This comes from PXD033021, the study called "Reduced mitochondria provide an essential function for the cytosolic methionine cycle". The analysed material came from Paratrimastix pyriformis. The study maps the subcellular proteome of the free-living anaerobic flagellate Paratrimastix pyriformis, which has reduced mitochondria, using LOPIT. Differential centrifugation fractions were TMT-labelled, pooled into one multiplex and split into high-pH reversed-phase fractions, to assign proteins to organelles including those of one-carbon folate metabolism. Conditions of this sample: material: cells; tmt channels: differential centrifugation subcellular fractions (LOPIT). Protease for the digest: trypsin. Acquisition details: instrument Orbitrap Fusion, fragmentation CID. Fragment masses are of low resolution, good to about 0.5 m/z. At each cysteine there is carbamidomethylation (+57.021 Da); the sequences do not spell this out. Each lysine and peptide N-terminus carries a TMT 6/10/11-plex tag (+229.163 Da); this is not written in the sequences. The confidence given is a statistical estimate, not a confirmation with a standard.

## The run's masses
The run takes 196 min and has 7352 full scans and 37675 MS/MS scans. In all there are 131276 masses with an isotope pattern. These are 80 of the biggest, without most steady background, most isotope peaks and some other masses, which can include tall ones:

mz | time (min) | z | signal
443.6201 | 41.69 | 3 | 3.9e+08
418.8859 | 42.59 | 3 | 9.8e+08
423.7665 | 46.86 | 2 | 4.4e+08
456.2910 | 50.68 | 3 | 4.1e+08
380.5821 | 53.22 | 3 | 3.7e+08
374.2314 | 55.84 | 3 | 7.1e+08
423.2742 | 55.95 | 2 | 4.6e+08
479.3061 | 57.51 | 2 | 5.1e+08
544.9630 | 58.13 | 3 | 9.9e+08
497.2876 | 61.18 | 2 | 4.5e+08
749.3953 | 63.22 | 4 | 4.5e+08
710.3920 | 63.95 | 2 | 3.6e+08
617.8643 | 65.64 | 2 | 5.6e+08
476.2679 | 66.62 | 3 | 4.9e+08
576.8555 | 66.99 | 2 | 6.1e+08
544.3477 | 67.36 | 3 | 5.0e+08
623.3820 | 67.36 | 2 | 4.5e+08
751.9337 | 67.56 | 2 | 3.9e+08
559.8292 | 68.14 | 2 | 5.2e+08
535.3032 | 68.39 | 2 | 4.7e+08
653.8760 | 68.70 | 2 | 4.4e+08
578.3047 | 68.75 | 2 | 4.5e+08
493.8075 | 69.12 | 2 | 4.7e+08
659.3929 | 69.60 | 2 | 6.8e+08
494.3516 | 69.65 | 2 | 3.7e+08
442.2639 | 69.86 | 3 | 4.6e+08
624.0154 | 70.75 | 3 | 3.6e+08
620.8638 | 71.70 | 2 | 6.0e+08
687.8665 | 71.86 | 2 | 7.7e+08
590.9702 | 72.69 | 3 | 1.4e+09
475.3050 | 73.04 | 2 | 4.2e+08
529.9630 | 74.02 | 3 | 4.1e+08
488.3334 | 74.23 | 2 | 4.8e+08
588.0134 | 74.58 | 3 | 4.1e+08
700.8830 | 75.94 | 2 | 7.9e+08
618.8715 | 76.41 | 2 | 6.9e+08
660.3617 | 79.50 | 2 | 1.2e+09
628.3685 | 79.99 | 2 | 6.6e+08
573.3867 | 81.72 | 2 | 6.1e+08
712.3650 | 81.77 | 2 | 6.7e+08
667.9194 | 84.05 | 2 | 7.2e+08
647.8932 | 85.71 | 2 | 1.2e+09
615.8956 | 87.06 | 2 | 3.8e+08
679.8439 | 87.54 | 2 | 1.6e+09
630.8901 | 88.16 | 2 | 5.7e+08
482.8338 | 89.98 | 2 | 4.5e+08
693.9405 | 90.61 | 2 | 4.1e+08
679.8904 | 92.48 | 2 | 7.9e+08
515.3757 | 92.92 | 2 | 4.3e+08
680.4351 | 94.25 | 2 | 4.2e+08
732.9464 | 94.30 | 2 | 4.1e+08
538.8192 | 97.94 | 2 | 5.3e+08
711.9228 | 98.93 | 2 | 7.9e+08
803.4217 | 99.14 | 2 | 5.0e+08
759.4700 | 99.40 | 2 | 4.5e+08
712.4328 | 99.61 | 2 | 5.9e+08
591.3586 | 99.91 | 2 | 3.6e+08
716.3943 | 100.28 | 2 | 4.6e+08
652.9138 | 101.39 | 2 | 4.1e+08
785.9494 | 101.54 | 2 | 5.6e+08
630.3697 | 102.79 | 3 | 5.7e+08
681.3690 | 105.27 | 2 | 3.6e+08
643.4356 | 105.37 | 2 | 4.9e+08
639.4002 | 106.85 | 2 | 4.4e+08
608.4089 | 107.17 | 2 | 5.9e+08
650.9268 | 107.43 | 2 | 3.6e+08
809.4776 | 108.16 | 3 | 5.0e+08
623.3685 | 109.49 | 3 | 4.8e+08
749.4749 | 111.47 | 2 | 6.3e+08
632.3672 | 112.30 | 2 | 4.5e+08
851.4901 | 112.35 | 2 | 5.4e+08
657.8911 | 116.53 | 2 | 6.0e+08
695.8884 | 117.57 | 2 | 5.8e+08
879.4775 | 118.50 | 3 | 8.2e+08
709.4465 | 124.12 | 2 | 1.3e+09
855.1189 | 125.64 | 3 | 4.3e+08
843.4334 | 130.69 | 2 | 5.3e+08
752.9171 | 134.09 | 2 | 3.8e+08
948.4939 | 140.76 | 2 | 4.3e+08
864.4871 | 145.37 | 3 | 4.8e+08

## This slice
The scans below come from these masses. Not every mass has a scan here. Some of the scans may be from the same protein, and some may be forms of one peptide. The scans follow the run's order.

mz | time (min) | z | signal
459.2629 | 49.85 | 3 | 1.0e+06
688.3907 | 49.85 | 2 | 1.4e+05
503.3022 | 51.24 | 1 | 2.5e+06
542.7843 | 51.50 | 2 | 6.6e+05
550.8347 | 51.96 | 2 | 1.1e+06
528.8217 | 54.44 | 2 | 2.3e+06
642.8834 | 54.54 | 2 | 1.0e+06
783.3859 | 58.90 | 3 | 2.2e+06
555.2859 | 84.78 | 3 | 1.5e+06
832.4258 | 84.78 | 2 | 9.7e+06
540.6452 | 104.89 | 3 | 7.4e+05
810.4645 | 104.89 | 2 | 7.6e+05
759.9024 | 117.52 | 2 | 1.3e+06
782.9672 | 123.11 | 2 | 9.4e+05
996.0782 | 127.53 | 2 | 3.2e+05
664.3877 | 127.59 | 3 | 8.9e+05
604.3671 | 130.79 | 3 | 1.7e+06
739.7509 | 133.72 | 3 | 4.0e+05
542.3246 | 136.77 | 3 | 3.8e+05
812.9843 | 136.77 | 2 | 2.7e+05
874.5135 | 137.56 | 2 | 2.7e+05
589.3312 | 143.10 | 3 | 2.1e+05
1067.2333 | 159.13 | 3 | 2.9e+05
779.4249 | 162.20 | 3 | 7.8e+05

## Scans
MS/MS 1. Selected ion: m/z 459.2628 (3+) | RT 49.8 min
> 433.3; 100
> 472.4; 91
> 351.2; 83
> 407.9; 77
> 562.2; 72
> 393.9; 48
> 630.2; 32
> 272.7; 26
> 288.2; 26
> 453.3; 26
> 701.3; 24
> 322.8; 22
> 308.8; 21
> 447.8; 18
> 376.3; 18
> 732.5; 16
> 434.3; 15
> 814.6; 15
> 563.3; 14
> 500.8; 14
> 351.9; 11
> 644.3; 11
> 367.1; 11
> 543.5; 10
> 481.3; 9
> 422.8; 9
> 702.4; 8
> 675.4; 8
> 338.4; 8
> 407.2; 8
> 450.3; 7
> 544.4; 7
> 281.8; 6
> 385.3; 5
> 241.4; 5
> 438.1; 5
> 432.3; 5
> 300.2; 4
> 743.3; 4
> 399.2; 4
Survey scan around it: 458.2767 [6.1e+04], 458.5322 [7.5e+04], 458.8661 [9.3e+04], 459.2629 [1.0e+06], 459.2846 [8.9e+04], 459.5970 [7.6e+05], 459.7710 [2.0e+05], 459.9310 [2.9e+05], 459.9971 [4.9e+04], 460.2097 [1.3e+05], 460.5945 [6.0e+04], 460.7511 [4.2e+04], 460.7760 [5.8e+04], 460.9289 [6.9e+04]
Assignments: [(241.4, "b2++"), (281.8, "y3++"), (322.8, "b3++"), (338.4, "y4++"), (351.2, "b4++"), (367.1, "b1 or y5++"), (376.3, "y1"), (407.9, "b5++"), (433.3, "y2"), (434.3, "y2 13C"), (472.4, "b6++"), (481.3, "b2"), (500.8, "b7++"), (562.2, "y3"), (563.3, "y3 13C"), (644.3, "b3"), (675.4, "y4"), (701.3, "b4"), (702.4, "b4 13C"), (732.5, "y5"), (814.6, "b5")]
Candidate peptides:
1. HNYGLEGK, very strong

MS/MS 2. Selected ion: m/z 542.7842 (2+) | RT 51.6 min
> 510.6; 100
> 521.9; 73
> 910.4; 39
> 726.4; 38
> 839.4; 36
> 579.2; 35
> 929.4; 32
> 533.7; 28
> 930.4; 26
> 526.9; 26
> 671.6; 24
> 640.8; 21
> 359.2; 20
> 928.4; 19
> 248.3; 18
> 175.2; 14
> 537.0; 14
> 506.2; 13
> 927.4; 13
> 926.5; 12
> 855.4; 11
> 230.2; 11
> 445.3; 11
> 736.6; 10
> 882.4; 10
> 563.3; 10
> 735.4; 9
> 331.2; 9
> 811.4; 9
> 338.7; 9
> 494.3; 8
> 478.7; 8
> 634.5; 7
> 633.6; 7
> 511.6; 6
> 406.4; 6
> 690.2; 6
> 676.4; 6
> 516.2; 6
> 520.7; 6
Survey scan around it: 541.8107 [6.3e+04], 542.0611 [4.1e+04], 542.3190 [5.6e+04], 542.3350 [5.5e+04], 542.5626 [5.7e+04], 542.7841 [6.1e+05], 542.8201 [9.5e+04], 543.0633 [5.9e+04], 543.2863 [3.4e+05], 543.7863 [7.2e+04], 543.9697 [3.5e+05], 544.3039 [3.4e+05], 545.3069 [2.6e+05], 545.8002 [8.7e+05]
Assignments: [(175.2, "y1"), (331.2, "a1"), (359.2, "b1"), (494.3, "a2"), (506.2, "y4"), (533.7, "precursor-H2O++"), (563.3, "y5"), (579.2, "b3"), (676.4, "b4"), (726.4, "y6"), (811.4, "a5"), (839.4, "b5"), (910.4, "b6")]
Candidate peptides:
1. EYGPYAR, very strong

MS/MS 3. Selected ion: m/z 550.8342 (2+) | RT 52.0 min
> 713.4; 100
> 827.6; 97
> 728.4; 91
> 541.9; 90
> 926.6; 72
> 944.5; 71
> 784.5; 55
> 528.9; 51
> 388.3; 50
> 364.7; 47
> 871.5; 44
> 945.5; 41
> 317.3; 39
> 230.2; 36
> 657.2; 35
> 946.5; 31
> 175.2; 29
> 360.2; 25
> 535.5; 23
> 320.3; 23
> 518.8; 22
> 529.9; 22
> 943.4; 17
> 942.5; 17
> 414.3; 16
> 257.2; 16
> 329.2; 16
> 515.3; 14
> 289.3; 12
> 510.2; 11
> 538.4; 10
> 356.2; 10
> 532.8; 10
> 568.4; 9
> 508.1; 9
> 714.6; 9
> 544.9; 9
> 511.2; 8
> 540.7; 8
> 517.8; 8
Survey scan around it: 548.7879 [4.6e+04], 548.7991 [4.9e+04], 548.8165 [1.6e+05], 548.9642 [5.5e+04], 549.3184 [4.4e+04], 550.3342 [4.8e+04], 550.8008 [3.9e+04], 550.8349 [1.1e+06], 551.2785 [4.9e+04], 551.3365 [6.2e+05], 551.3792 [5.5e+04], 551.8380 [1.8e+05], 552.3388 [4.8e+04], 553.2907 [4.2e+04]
Assignments: [(175.2, "y1"), (257.2, "y2-NH3"), (289.3, "a1"), (317.3, "b1"), (356.2, "y3-NH3"), (360.2, "a2"), (388.3, "b2"), (515.3, "y5"), (541.9, "precursor-H2O++"), (568.4, "b4-H2O"), (713.4, "y7"), (728.4, "b6"), (784.5, "y8"), (827.6, "b7"), (926.6, "b8")]
Candidate peptides:
1. SAPTAAVVR, very strong

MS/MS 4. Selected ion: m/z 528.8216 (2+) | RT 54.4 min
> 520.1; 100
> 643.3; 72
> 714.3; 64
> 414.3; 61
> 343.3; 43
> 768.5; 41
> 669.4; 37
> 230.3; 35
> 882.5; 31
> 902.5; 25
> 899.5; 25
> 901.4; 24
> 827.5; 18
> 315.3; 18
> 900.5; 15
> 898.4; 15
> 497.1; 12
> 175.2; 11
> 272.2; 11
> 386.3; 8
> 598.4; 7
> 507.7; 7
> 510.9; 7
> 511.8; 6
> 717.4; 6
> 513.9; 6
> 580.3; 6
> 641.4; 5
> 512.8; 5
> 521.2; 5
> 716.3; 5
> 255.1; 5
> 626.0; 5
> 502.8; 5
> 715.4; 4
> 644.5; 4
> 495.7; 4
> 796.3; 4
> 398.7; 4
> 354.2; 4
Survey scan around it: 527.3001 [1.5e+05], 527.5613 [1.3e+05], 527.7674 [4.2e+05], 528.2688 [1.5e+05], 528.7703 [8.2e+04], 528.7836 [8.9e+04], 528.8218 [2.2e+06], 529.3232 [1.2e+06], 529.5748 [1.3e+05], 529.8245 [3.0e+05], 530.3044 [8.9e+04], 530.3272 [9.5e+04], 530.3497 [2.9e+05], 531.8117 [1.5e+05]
Assignments: [(175.2, "y1"), (230.3, "y4++"), (272.2, "y2-NH3"), (315.3, "a1"), (343.3, "b1"), (386.3, "a2"), (414.3, "b2"), (520.1, "precursor-H2O++"), (580.3, "b4-H2O"), (598.4, "b4"), (641.4, "a5"), (643.3, "y6"), (644.5, "y6 13C"), (669.4, "b5"), (714.3, "y7"), (715.4, "y7 13C"), (768.5, "b6"), (882.5, "b7")]
Candidate peptides:
1. LAPSAVNR, very strong

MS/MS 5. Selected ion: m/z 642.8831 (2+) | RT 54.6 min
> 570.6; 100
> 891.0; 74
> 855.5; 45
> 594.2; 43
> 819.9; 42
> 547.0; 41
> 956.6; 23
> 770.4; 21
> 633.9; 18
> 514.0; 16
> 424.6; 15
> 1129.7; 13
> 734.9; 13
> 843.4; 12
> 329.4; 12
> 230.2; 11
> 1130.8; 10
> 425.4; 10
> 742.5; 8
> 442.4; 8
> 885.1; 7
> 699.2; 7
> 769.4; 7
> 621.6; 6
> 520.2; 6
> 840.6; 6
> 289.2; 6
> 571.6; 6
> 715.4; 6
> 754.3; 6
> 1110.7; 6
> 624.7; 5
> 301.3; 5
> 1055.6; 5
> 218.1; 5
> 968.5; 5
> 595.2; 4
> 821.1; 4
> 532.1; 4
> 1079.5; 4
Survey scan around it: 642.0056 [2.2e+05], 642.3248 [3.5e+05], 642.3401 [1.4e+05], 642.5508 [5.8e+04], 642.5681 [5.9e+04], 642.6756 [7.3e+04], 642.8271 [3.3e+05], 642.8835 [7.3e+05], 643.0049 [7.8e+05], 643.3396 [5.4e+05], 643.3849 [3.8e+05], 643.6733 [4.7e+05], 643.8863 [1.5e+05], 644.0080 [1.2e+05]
Assignments: [(301.3, "a1"), (329.4, "b1"), (424.6, "b2-H2O"), (442.4, "b2"), (570.6, "b3"), (571.6, "b3 13C"), (633.9, "precursor-H2O++"), (715.4, "y7"), (769.4, "b5"), (840.6, "b6"), (843.4, "y8"), (956.6, "y9"), (968.5, "b7"), (1110.7, "b9")]
Candidate peptides:
1. VLQAQAQAAR, very strong

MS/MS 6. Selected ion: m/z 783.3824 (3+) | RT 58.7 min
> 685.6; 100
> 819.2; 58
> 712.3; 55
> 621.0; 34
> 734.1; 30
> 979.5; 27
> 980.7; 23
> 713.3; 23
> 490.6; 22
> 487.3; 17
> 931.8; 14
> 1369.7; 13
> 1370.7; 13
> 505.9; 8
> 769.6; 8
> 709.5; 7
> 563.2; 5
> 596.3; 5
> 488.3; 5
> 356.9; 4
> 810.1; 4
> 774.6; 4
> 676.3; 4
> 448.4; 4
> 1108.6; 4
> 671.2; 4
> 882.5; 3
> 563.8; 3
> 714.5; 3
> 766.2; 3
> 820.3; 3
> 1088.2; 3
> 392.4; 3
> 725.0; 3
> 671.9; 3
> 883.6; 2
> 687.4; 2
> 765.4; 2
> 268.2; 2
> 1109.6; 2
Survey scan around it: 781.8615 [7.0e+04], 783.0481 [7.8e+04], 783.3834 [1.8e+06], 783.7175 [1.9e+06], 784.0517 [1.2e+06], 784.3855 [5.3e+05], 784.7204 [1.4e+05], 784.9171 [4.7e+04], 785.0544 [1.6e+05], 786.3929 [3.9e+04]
Assignments: [(356.9, "y7++"), (392.4, "y8++"), (448.4, "b6++"), (487.3, "y5"), (488.3, "y5 13C"), (490.6, "y10++"), (505.9, "b7++"), (563.2, "b8++"), (596.3, "b3"), (621.0, "b9++"), (676.3, "b10-H2O++"), (685.6, "b10++"), (709.5, "b4"), (712.3, "y7"), (713.3, "y7 13C"), (734.1, "b11++"), (765.4, "y8-H2O"), (819.2, "b13++"), (882.5, "y9"), (931.8, "b15++"), (979.5, "y10"), (1108.6, "y11"), (1109.6, "y11 13C"), (1369.7, "b10"), (1370.7, "b10 13C")]
Candidate peptides:
1. QTHIADDDDEPVAPQPSGAR, very strong

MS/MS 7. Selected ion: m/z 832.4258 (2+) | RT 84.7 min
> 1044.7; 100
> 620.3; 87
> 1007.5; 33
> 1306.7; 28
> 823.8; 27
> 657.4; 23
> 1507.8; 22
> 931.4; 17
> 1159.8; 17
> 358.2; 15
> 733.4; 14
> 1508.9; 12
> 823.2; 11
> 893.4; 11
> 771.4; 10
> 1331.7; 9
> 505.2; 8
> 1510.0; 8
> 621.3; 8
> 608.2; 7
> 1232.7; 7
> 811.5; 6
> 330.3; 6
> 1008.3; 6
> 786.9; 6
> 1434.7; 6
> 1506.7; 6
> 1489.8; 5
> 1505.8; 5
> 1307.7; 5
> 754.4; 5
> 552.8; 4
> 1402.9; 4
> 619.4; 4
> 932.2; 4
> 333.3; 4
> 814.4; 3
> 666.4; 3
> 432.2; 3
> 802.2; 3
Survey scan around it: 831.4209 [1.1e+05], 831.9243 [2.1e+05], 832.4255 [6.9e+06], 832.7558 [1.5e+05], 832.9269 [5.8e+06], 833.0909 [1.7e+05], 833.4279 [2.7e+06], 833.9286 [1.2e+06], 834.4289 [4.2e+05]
Assignments: [(330.3, "a1"), (333.3, "y3"), (358.2, "b1"), (432.2, "y4"), (505.2, "b2"), (620.3, "b3"), (621.3, "b3 13C"), (657.4, "y6"), (733.4, "b4"), (754.4, "y7-NH3"), (771.4, "y7"), (823.2, "precursor-H2O++"), (893.4, "b5"), (931.4, "y8"), (932.2, "y8 13C"), (1007.5, "b6"), (1008.3, "b6 13C"), (1044.7, "y9"), (1159.8, "y10"), (1232.7, "b8"), (1306.7, "y11"), (1307.7, "y11 13C"), (1331.7, "b9"), (1402.9, "b10"), (1489.8, "b11")]
Candidate peptides:
1. QFDICNPQVASR, very strong

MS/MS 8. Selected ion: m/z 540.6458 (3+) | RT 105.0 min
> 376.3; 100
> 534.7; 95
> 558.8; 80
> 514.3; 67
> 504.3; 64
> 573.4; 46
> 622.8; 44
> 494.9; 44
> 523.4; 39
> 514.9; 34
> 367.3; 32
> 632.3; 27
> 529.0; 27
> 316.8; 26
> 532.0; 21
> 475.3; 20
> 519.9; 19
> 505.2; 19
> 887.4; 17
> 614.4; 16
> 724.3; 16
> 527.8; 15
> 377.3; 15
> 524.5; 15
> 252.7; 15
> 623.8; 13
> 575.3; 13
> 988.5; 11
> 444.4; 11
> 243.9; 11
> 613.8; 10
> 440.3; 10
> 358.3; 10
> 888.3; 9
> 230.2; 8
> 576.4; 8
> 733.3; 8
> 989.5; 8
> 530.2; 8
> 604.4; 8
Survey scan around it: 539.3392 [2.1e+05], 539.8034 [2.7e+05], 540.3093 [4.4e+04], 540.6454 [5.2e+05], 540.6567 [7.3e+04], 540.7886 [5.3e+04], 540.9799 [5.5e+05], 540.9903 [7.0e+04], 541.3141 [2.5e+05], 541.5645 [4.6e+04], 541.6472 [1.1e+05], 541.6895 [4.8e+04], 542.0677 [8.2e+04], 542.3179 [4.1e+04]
Assignments: [(252.7, "y2++"), (316.8, "y4++"), (358.3, "y5-H2O++ or y1-H2O"), (367.3, "y5++"), (376.3, "y1"), (444.4, "b5++"), (475.3, "y7-H2O++"), (494.9, "b6++"), (504.3, "y2"), (505.2, "y2 13C"), (514.3, "b7-H2O++"), (523.4, "b7++"), (534.7, "precursor-H2O+++"), (558.8, "b8++"), (575.3, "y3"), (622.8, "b9++ or y9++"), (632.3, "y4"), (724.3, "b4"), (733.3, "y5"), (887.4, "b5"), (888.3, "b5 13C"), (988.5, "b6"), (989.5, "b6 13C")]
Candidate peptides:
1. FLYAYTGAQK, very strong

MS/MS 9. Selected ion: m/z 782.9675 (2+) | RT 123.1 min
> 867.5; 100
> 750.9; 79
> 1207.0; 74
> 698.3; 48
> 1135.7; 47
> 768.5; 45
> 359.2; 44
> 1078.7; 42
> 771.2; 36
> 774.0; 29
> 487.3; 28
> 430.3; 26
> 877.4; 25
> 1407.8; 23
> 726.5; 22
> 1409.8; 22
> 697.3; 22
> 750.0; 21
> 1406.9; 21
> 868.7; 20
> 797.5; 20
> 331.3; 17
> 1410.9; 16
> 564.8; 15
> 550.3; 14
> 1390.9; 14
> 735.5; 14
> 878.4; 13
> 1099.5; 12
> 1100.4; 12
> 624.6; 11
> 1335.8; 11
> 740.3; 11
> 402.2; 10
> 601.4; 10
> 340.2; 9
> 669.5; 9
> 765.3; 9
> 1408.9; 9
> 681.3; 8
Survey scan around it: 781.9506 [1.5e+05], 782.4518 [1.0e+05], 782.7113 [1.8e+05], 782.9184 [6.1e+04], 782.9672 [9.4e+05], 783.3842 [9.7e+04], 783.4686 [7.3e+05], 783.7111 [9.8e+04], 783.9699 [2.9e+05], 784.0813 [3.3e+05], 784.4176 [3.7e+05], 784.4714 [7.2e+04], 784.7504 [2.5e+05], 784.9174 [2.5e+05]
Assignments: [(331.3, "a1"), (359.2, "y3 or b1"), (402.2, "a2"), (430.3, "b2"), (487.3, "b3"), (601.4, "y5"), (669.5, "a5"), (681.3, "y6-NH3"), (697.3, "b5"), (698.3, "y6"), (768.5, "b6"), (774.0, "precursor-H2O++"), (797.5, "y7"), (867.5, "b7"), (1078.7, "y10"), (1135.7, "y11"), (1207.0, "y12"), (1390.9, "b12")]
Candidate peptides:
1. EAGPLAVPLELAR, very strong

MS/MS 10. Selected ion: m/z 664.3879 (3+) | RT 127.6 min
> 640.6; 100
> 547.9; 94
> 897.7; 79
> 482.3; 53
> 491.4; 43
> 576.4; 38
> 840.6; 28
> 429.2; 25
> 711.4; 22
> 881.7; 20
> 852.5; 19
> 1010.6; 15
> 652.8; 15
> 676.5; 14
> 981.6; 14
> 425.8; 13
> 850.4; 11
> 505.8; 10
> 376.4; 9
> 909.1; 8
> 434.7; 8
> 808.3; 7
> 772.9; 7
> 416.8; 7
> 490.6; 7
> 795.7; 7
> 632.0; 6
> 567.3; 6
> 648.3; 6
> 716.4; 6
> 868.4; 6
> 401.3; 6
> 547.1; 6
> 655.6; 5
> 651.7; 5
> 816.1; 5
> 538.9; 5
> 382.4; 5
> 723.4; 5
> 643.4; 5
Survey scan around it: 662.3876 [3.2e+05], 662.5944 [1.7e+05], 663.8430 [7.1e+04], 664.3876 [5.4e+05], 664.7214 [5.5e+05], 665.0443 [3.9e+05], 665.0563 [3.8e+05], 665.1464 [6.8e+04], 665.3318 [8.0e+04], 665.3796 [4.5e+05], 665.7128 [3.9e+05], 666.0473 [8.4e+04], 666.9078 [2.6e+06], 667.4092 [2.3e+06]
Assignments: [(429.2, "b3"), (434.7, "b8++"), (482.3, "b9-H2O++"), (491.4, "b9++"), (505.8, "y10++"), (538.9, "b10-H2O++"), (547.9, "b10++"), (567.3, "b11-H2O++"), (576.4, "b11++"), (632.0, "b12-H2O++"), (640.6, "y6"), (711.4, "y7"), (772.9, "y16-H2O++"), (840.6, "y8"), (850.4, "b8-H2O"), (852.5, "b17++"), (868.4, "b8"), (897.7, "y9"), (909.1, "b18++"), (981.6, "b9"), (1010.6, "y10")]
Candidate peptides:
1. AGAPPTGSLLGEAPAALLR, strong

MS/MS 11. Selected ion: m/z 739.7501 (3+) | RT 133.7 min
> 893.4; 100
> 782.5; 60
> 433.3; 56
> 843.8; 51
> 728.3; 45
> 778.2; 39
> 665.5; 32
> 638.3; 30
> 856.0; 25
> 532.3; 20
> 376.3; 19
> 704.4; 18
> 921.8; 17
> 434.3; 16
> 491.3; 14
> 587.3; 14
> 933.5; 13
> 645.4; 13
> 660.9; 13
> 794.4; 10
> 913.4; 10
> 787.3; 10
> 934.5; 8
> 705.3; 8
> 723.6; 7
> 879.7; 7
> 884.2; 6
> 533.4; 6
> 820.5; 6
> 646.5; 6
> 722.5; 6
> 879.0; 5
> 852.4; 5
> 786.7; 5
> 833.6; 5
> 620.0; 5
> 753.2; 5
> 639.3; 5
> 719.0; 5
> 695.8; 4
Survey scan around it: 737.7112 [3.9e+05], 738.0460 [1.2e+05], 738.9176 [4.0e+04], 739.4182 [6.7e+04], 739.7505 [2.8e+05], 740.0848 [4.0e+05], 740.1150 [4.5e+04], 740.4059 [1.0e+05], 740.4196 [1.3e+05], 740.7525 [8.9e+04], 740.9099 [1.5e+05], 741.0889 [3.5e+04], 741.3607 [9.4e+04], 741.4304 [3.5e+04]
Assignments: [(376.3, "y1"), (433.3, "y2"), (434.3, "y2 13C"), (532.3, "y3"), (533.4, "y3 13C"), (645.4, "y4"), (646.5, "y4 13C"), (704.4, "b12-H2O++ or b5-NH3"), (787.3, "b13++"), (820.5, "b6"), (843.8, "b14++"), (893.4, "y6"), (921.8, "b16++"), (933.5, "b7"), (934.5, "b7 13C")]
Candidate peptides:
1. LGTYGVISGCSTFLVGK, very strong

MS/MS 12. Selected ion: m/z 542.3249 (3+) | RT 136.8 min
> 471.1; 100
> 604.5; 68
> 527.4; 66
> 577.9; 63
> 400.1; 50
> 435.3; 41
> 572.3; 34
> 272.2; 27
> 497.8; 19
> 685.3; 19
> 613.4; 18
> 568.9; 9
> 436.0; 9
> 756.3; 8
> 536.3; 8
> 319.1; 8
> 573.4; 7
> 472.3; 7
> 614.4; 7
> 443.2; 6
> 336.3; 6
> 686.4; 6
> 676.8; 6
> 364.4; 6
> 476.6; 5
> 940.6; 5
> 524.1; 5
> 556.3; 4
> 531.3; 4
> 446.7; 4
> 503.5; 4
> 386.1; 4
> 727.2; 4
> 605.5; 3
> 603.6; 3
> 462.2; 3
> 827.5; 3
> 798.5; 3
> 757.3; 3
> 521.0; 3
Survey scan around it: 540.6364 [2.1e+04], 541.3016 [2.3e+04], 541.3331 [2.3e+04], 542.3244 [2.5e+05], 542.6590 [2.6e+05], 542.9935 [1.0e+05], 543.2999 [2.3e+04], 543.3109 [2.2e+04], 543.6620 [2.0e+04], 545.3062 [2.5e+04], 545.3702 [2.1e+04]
Assignments: [(272.2, "y2"), (400.1, "y3"), (435.3, "b7++"), (471.1, "y4 or b8++"), (527.4, "b9++"), (568.9, "b10-H2O++"), (572.3, "y5"), (573.4, "y5 13C"), (577.9, "b10++"), (604.5, "b11-H2O++"), (613.4, "b11++"), (685.3, "y6"), (686.4, "y6 13C"), (727.2, "b5"), (756.3, "y7"), (757.3, "y7 13C"), (798.5, "b6"), (827.5, "y8"), (940.6, "b8")]
Candidate peptides:
1. ALAELAAAITAQPR, very strong

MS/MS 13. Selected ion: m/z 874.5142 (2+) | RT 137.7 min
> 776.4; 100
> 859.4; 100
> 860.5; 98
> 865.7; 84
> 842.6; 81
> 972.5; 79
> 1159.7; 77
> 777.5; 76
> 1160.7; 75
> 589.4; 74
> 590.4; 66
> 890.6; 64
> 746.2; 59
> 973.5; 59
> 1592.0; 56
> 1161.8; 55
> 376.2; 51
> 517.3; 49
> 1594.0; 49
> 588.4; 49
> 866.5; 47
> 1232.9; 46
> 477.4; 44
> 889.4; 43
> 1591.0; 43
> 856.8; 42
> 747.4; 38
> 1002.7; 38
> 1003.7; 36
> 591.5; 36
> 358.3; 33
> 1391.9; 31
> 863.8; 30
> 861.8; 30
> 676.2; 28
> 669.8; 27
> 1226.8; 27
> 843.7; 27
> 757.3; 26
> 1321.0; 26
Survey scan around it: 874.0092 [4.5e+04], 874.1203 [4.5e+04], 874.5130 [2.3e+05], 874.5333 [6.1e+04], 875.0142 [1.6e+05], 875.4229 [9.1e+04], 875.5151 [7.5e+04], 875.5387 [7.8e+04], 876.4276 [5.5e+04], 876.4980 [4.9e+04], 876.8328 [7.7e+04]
Assignments: nothing assigned
Candidate peptides: unassigned

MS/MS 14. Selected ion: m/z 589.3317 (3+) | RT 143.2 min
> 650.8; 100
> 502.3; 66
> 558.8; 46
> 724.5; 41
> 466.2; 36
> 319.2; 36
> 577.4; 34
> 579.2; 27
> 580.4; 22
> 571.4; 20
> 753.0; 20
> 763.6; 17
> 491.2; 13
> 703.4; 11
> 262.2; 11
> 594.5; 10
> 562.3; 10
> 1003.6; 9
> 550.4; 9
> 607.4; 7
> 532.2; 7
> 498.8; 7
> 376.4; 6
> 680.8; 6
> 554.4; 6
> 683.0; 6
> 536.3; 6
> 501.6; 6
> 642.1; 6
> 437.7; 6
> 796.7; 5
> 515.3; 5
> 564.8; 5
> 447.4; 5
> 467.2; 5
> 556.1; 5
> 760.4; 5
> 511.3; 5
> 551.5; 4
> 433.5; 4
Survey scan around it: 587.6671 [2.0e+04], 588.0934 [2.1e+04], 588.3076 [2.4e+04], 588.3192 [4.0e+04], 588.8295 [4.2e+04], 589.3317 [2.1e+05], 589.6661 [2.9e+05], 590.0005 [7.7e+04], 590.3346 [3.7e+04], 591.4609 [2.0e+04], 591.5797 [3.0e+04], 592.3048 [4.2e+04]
Assignments: [(262.2, "y2"), (319.2, "y3"), (466.2, "y4"), (467.2, "y4 13C"), (491.2, "b2"), (502.3, "b7++"), (532.2, "y10++"), (558.8, "b8++"), (562.3, "a3 or y5-NH3"), (579.2, "y5"), (594.5, "b9++"), (642.1, "b10-H2O++"), (650.8, "b10++"), (703.4, "b4"), (724.5, "b11++"), (753.0, "b12++"), (760.4, "b5"), (763.6, "y7"), (796.7, "b13++"), (1003.6, "b7")]
Candidate peptides:
1. NFVLGNELALFGSR, very strong

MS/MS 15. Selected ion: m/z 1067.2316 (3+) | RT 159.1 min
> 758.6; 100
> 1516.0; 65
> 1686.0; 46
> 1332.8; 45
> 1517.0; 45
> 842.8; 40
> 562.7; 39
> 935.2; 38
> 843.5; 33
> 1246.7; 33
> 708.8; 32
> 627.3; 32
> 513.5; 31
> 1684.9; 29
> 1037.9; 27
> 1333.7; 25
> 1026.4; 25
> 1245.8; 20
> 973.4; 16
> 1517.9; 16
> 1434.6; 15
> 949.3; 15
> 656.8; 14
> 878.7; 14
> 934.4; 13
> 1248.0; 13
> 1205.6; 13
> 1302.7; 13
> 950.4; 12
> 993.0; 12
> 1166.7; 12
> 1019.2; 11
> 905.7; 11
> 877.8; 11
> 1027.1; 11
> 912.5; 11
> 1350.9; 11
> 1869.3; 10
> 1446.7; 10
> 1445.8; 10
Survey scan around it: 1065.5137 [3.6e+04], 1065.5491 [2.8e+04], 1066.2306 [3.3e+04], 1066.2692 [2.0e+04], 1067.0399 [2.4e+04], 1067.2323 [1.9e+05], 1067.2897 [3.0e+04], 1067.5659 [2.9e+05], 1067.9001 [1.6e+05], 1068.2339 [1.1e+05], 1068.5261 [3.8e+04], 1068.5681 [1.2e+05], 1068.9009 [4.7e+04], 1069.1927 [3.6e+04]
Assignments: [(513.5, "b9++"), (758.6, "b13++"), (842.8, "b15++"), (905.7, "y7"), (1245.8, "y10"), (1332.8, "y11"), (1333.7, "y11 13C"), (1434.6, "b25++"), (1445.8, "y12"), (1446.7, "y12 13C"), (1516.0, "b13"), (1517.0, "b13 13C"), (1684.9, "y15")]
Candidate peptides:
1. AQGGLQAGLVEYVPAAISPENCLLWASR, strong

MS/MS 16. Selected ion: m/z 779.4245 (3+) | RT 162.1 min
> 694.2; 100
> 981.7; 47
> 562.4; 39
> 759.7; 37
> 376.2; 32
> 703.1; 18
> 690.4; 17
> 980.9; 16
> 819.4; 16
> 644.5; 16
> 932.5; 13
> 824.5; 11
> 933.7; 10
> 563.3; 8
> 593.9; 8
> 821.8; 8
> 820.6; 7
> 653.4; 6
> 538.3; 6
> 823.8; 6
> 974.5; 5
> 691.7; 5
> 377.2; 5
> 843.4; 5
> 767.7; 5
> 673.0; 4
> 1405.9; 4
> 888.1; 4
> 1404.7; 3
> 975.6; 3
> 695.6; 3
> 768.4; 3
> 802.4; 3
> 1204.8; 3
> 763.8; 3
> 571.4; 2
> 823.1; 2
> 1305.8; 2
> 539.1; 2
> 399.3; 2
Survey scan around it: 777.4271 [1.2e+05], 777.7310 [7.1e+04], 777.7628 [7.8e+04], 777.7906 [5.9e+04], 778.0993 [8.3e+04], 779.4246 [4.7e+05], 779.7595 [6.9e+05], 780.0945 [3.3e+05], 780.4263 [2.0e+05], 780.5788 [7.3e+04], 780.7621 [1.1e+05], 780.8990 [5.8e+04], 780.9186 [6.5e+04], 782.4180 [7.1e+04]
Assignments: [(376.2, "y1"), (377.2, "y1 13C"), (538.3, "b8++"), (562.4, "y2"), (563.3, "y2 13C"), (593.9, "b9-H2O++"), (644.5, "b10-H2O++"), (653.4, "b10++"), (673.0, "y9-H2O++"), (690.4, "y3"), (694.2, "b11-H2O++"), (703.1, "b11++"), (759.7, "b12++"), (802.4, "y4-NH3"), (819.4, "y4"), (820.6, "y4 13C"), (843.4, "b6"), (888.1, "b14++"), (932.5, "y5"), (974.5, "b7"), (975.6, "b7 13C"), (980.9, "b15++"), (1404.7, "b11")]
Candidate peptides:
1. TQEIAAMTETVLEQWK, very strong

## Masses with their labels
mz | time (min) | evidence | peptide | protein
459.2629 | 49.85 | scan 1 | HNYGLEGK | DNA primase large subunit (A0ABQ8UAU7)
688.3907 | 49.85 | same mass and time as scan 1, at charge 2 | HNYGLEGK | DNA primase large subunit (A0ABQ8UAU7)
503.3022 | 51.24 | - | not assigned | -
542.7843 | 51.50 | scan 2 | EYGPYAR | Myotubularin-related protein 2 (A0ABQ8UMM0)
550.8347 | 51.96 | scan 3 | SAPTAAVVR | DUF302 domain-containing protein (A0ABQ8UTE0)
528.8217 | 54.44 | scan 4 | LAPSAVNR | Nitroreductase family protein (A0ABQ8UZ55)
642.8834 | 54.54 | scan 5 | VLQAQAQAAR | Myotubularin-related protein 2 (A0ABQ8UMM0)
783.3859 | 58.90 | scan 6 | QTHIADDDDEPVAPQPSGAR | Transcription elongation factor S-II (A0ABQ8UU87)
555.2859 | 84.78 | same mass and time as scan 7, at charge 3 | QFDICNPQVASR | DUF302 domain-containing protein (A0ABQ8UTE0)
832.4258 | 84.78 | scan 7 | QFDICNPQVASR | DUF302 domain-containing protein (A0ABQ8UTE0)
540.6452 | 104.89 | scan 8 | FLYAYTGAQK | 60S ribosomal protein L4-B (A0ABQ8UQ40)
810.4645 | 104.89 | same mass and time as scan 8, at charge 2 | FLYAYTGAQK | 60S ribosomal protein L4-B (A0ABQ8UQ40)
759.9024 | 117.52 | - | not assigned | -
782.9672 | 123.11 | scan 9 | EAGPLAVPLELAR | Nitroreductase family protein (A0ABQ8UZ55)
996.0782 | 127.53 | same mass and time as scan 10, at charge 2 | AGAPPTGSLLGEAPAALLR | Myotubularin-related protein 2 (A0ABQ8UMM0)
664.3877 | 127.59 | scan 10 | AGAPPTGSLLGEAPAALLR | Myotubularin-related protein 2 (A0ABQ8UMM0)
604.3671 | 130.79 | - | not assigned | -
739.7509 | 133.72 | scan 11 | LGTYGVISGCSTFLVGK | Nitroreductase family protein (A0ABQ8UZ55)
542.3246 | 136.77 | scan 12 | ALAELAAAITAQPR | Myotubularin-related protein 2 (A0ABQ8UMM0)
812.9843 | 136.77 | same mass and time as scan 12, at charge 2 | ALAELAAAITAQPR | Myotubularin-related protein 2 (A0ABQ8UMM0)
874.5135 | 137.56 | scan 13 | not assigned | -
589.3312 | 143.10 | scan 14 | NFVLGNELALFGSR | DNA primase large subunit (A0ABQ8UAU7)
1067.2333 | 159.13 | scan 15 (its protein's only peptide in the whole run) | AQGGLQAGLVEYVPAAISPENCLLWASR | tRNA:m(4)X modification enzyme TRM13 (A0ABQ8UL32) (rests on one peptide)
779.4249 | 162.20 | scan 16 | TQEIAAMTETVLEQWK | Transcription elongation factor S-II (A0ABQ8UU87)

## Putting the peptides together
- Scans 1 and 14: 2 peptides of DNA primase large subunit (PAPYR_8326, A0ABQ8UAU7). These scans cover residues 110-123 and 354-361 of its 497 residues.
- Scans 2, 5, 10 and 12: 4 peptides of Myotubularin-related protein 2 (PAPYR_3456, A0ABQ8UMM0). These scans cover residues 1372-1378, 2442-2455, 3001-3019 and 3133-3142 of its 3342 residues.
- Scans 3 and 7: 2 peptides of DUF302 domain-containing protein (PAPYR_2858, A0ABQ8UTE0). These scans cover residues 4-12 and 59-70 of its 134 residues.
- Scans 4, 9 and 11: 3 peptides of Nitroreductase family protein (PAPYR_36, A0ABQ8UZ55). These scans cover residues 141-157 and 264-284 of its 358 residues.
- Scans 6 and 16: 2 peptides of Transcription elongation factor S-II (PAPYR_1271, A0ABQ8UU87). These scans cover residues 61-76 and 132-151 of its 311 residues.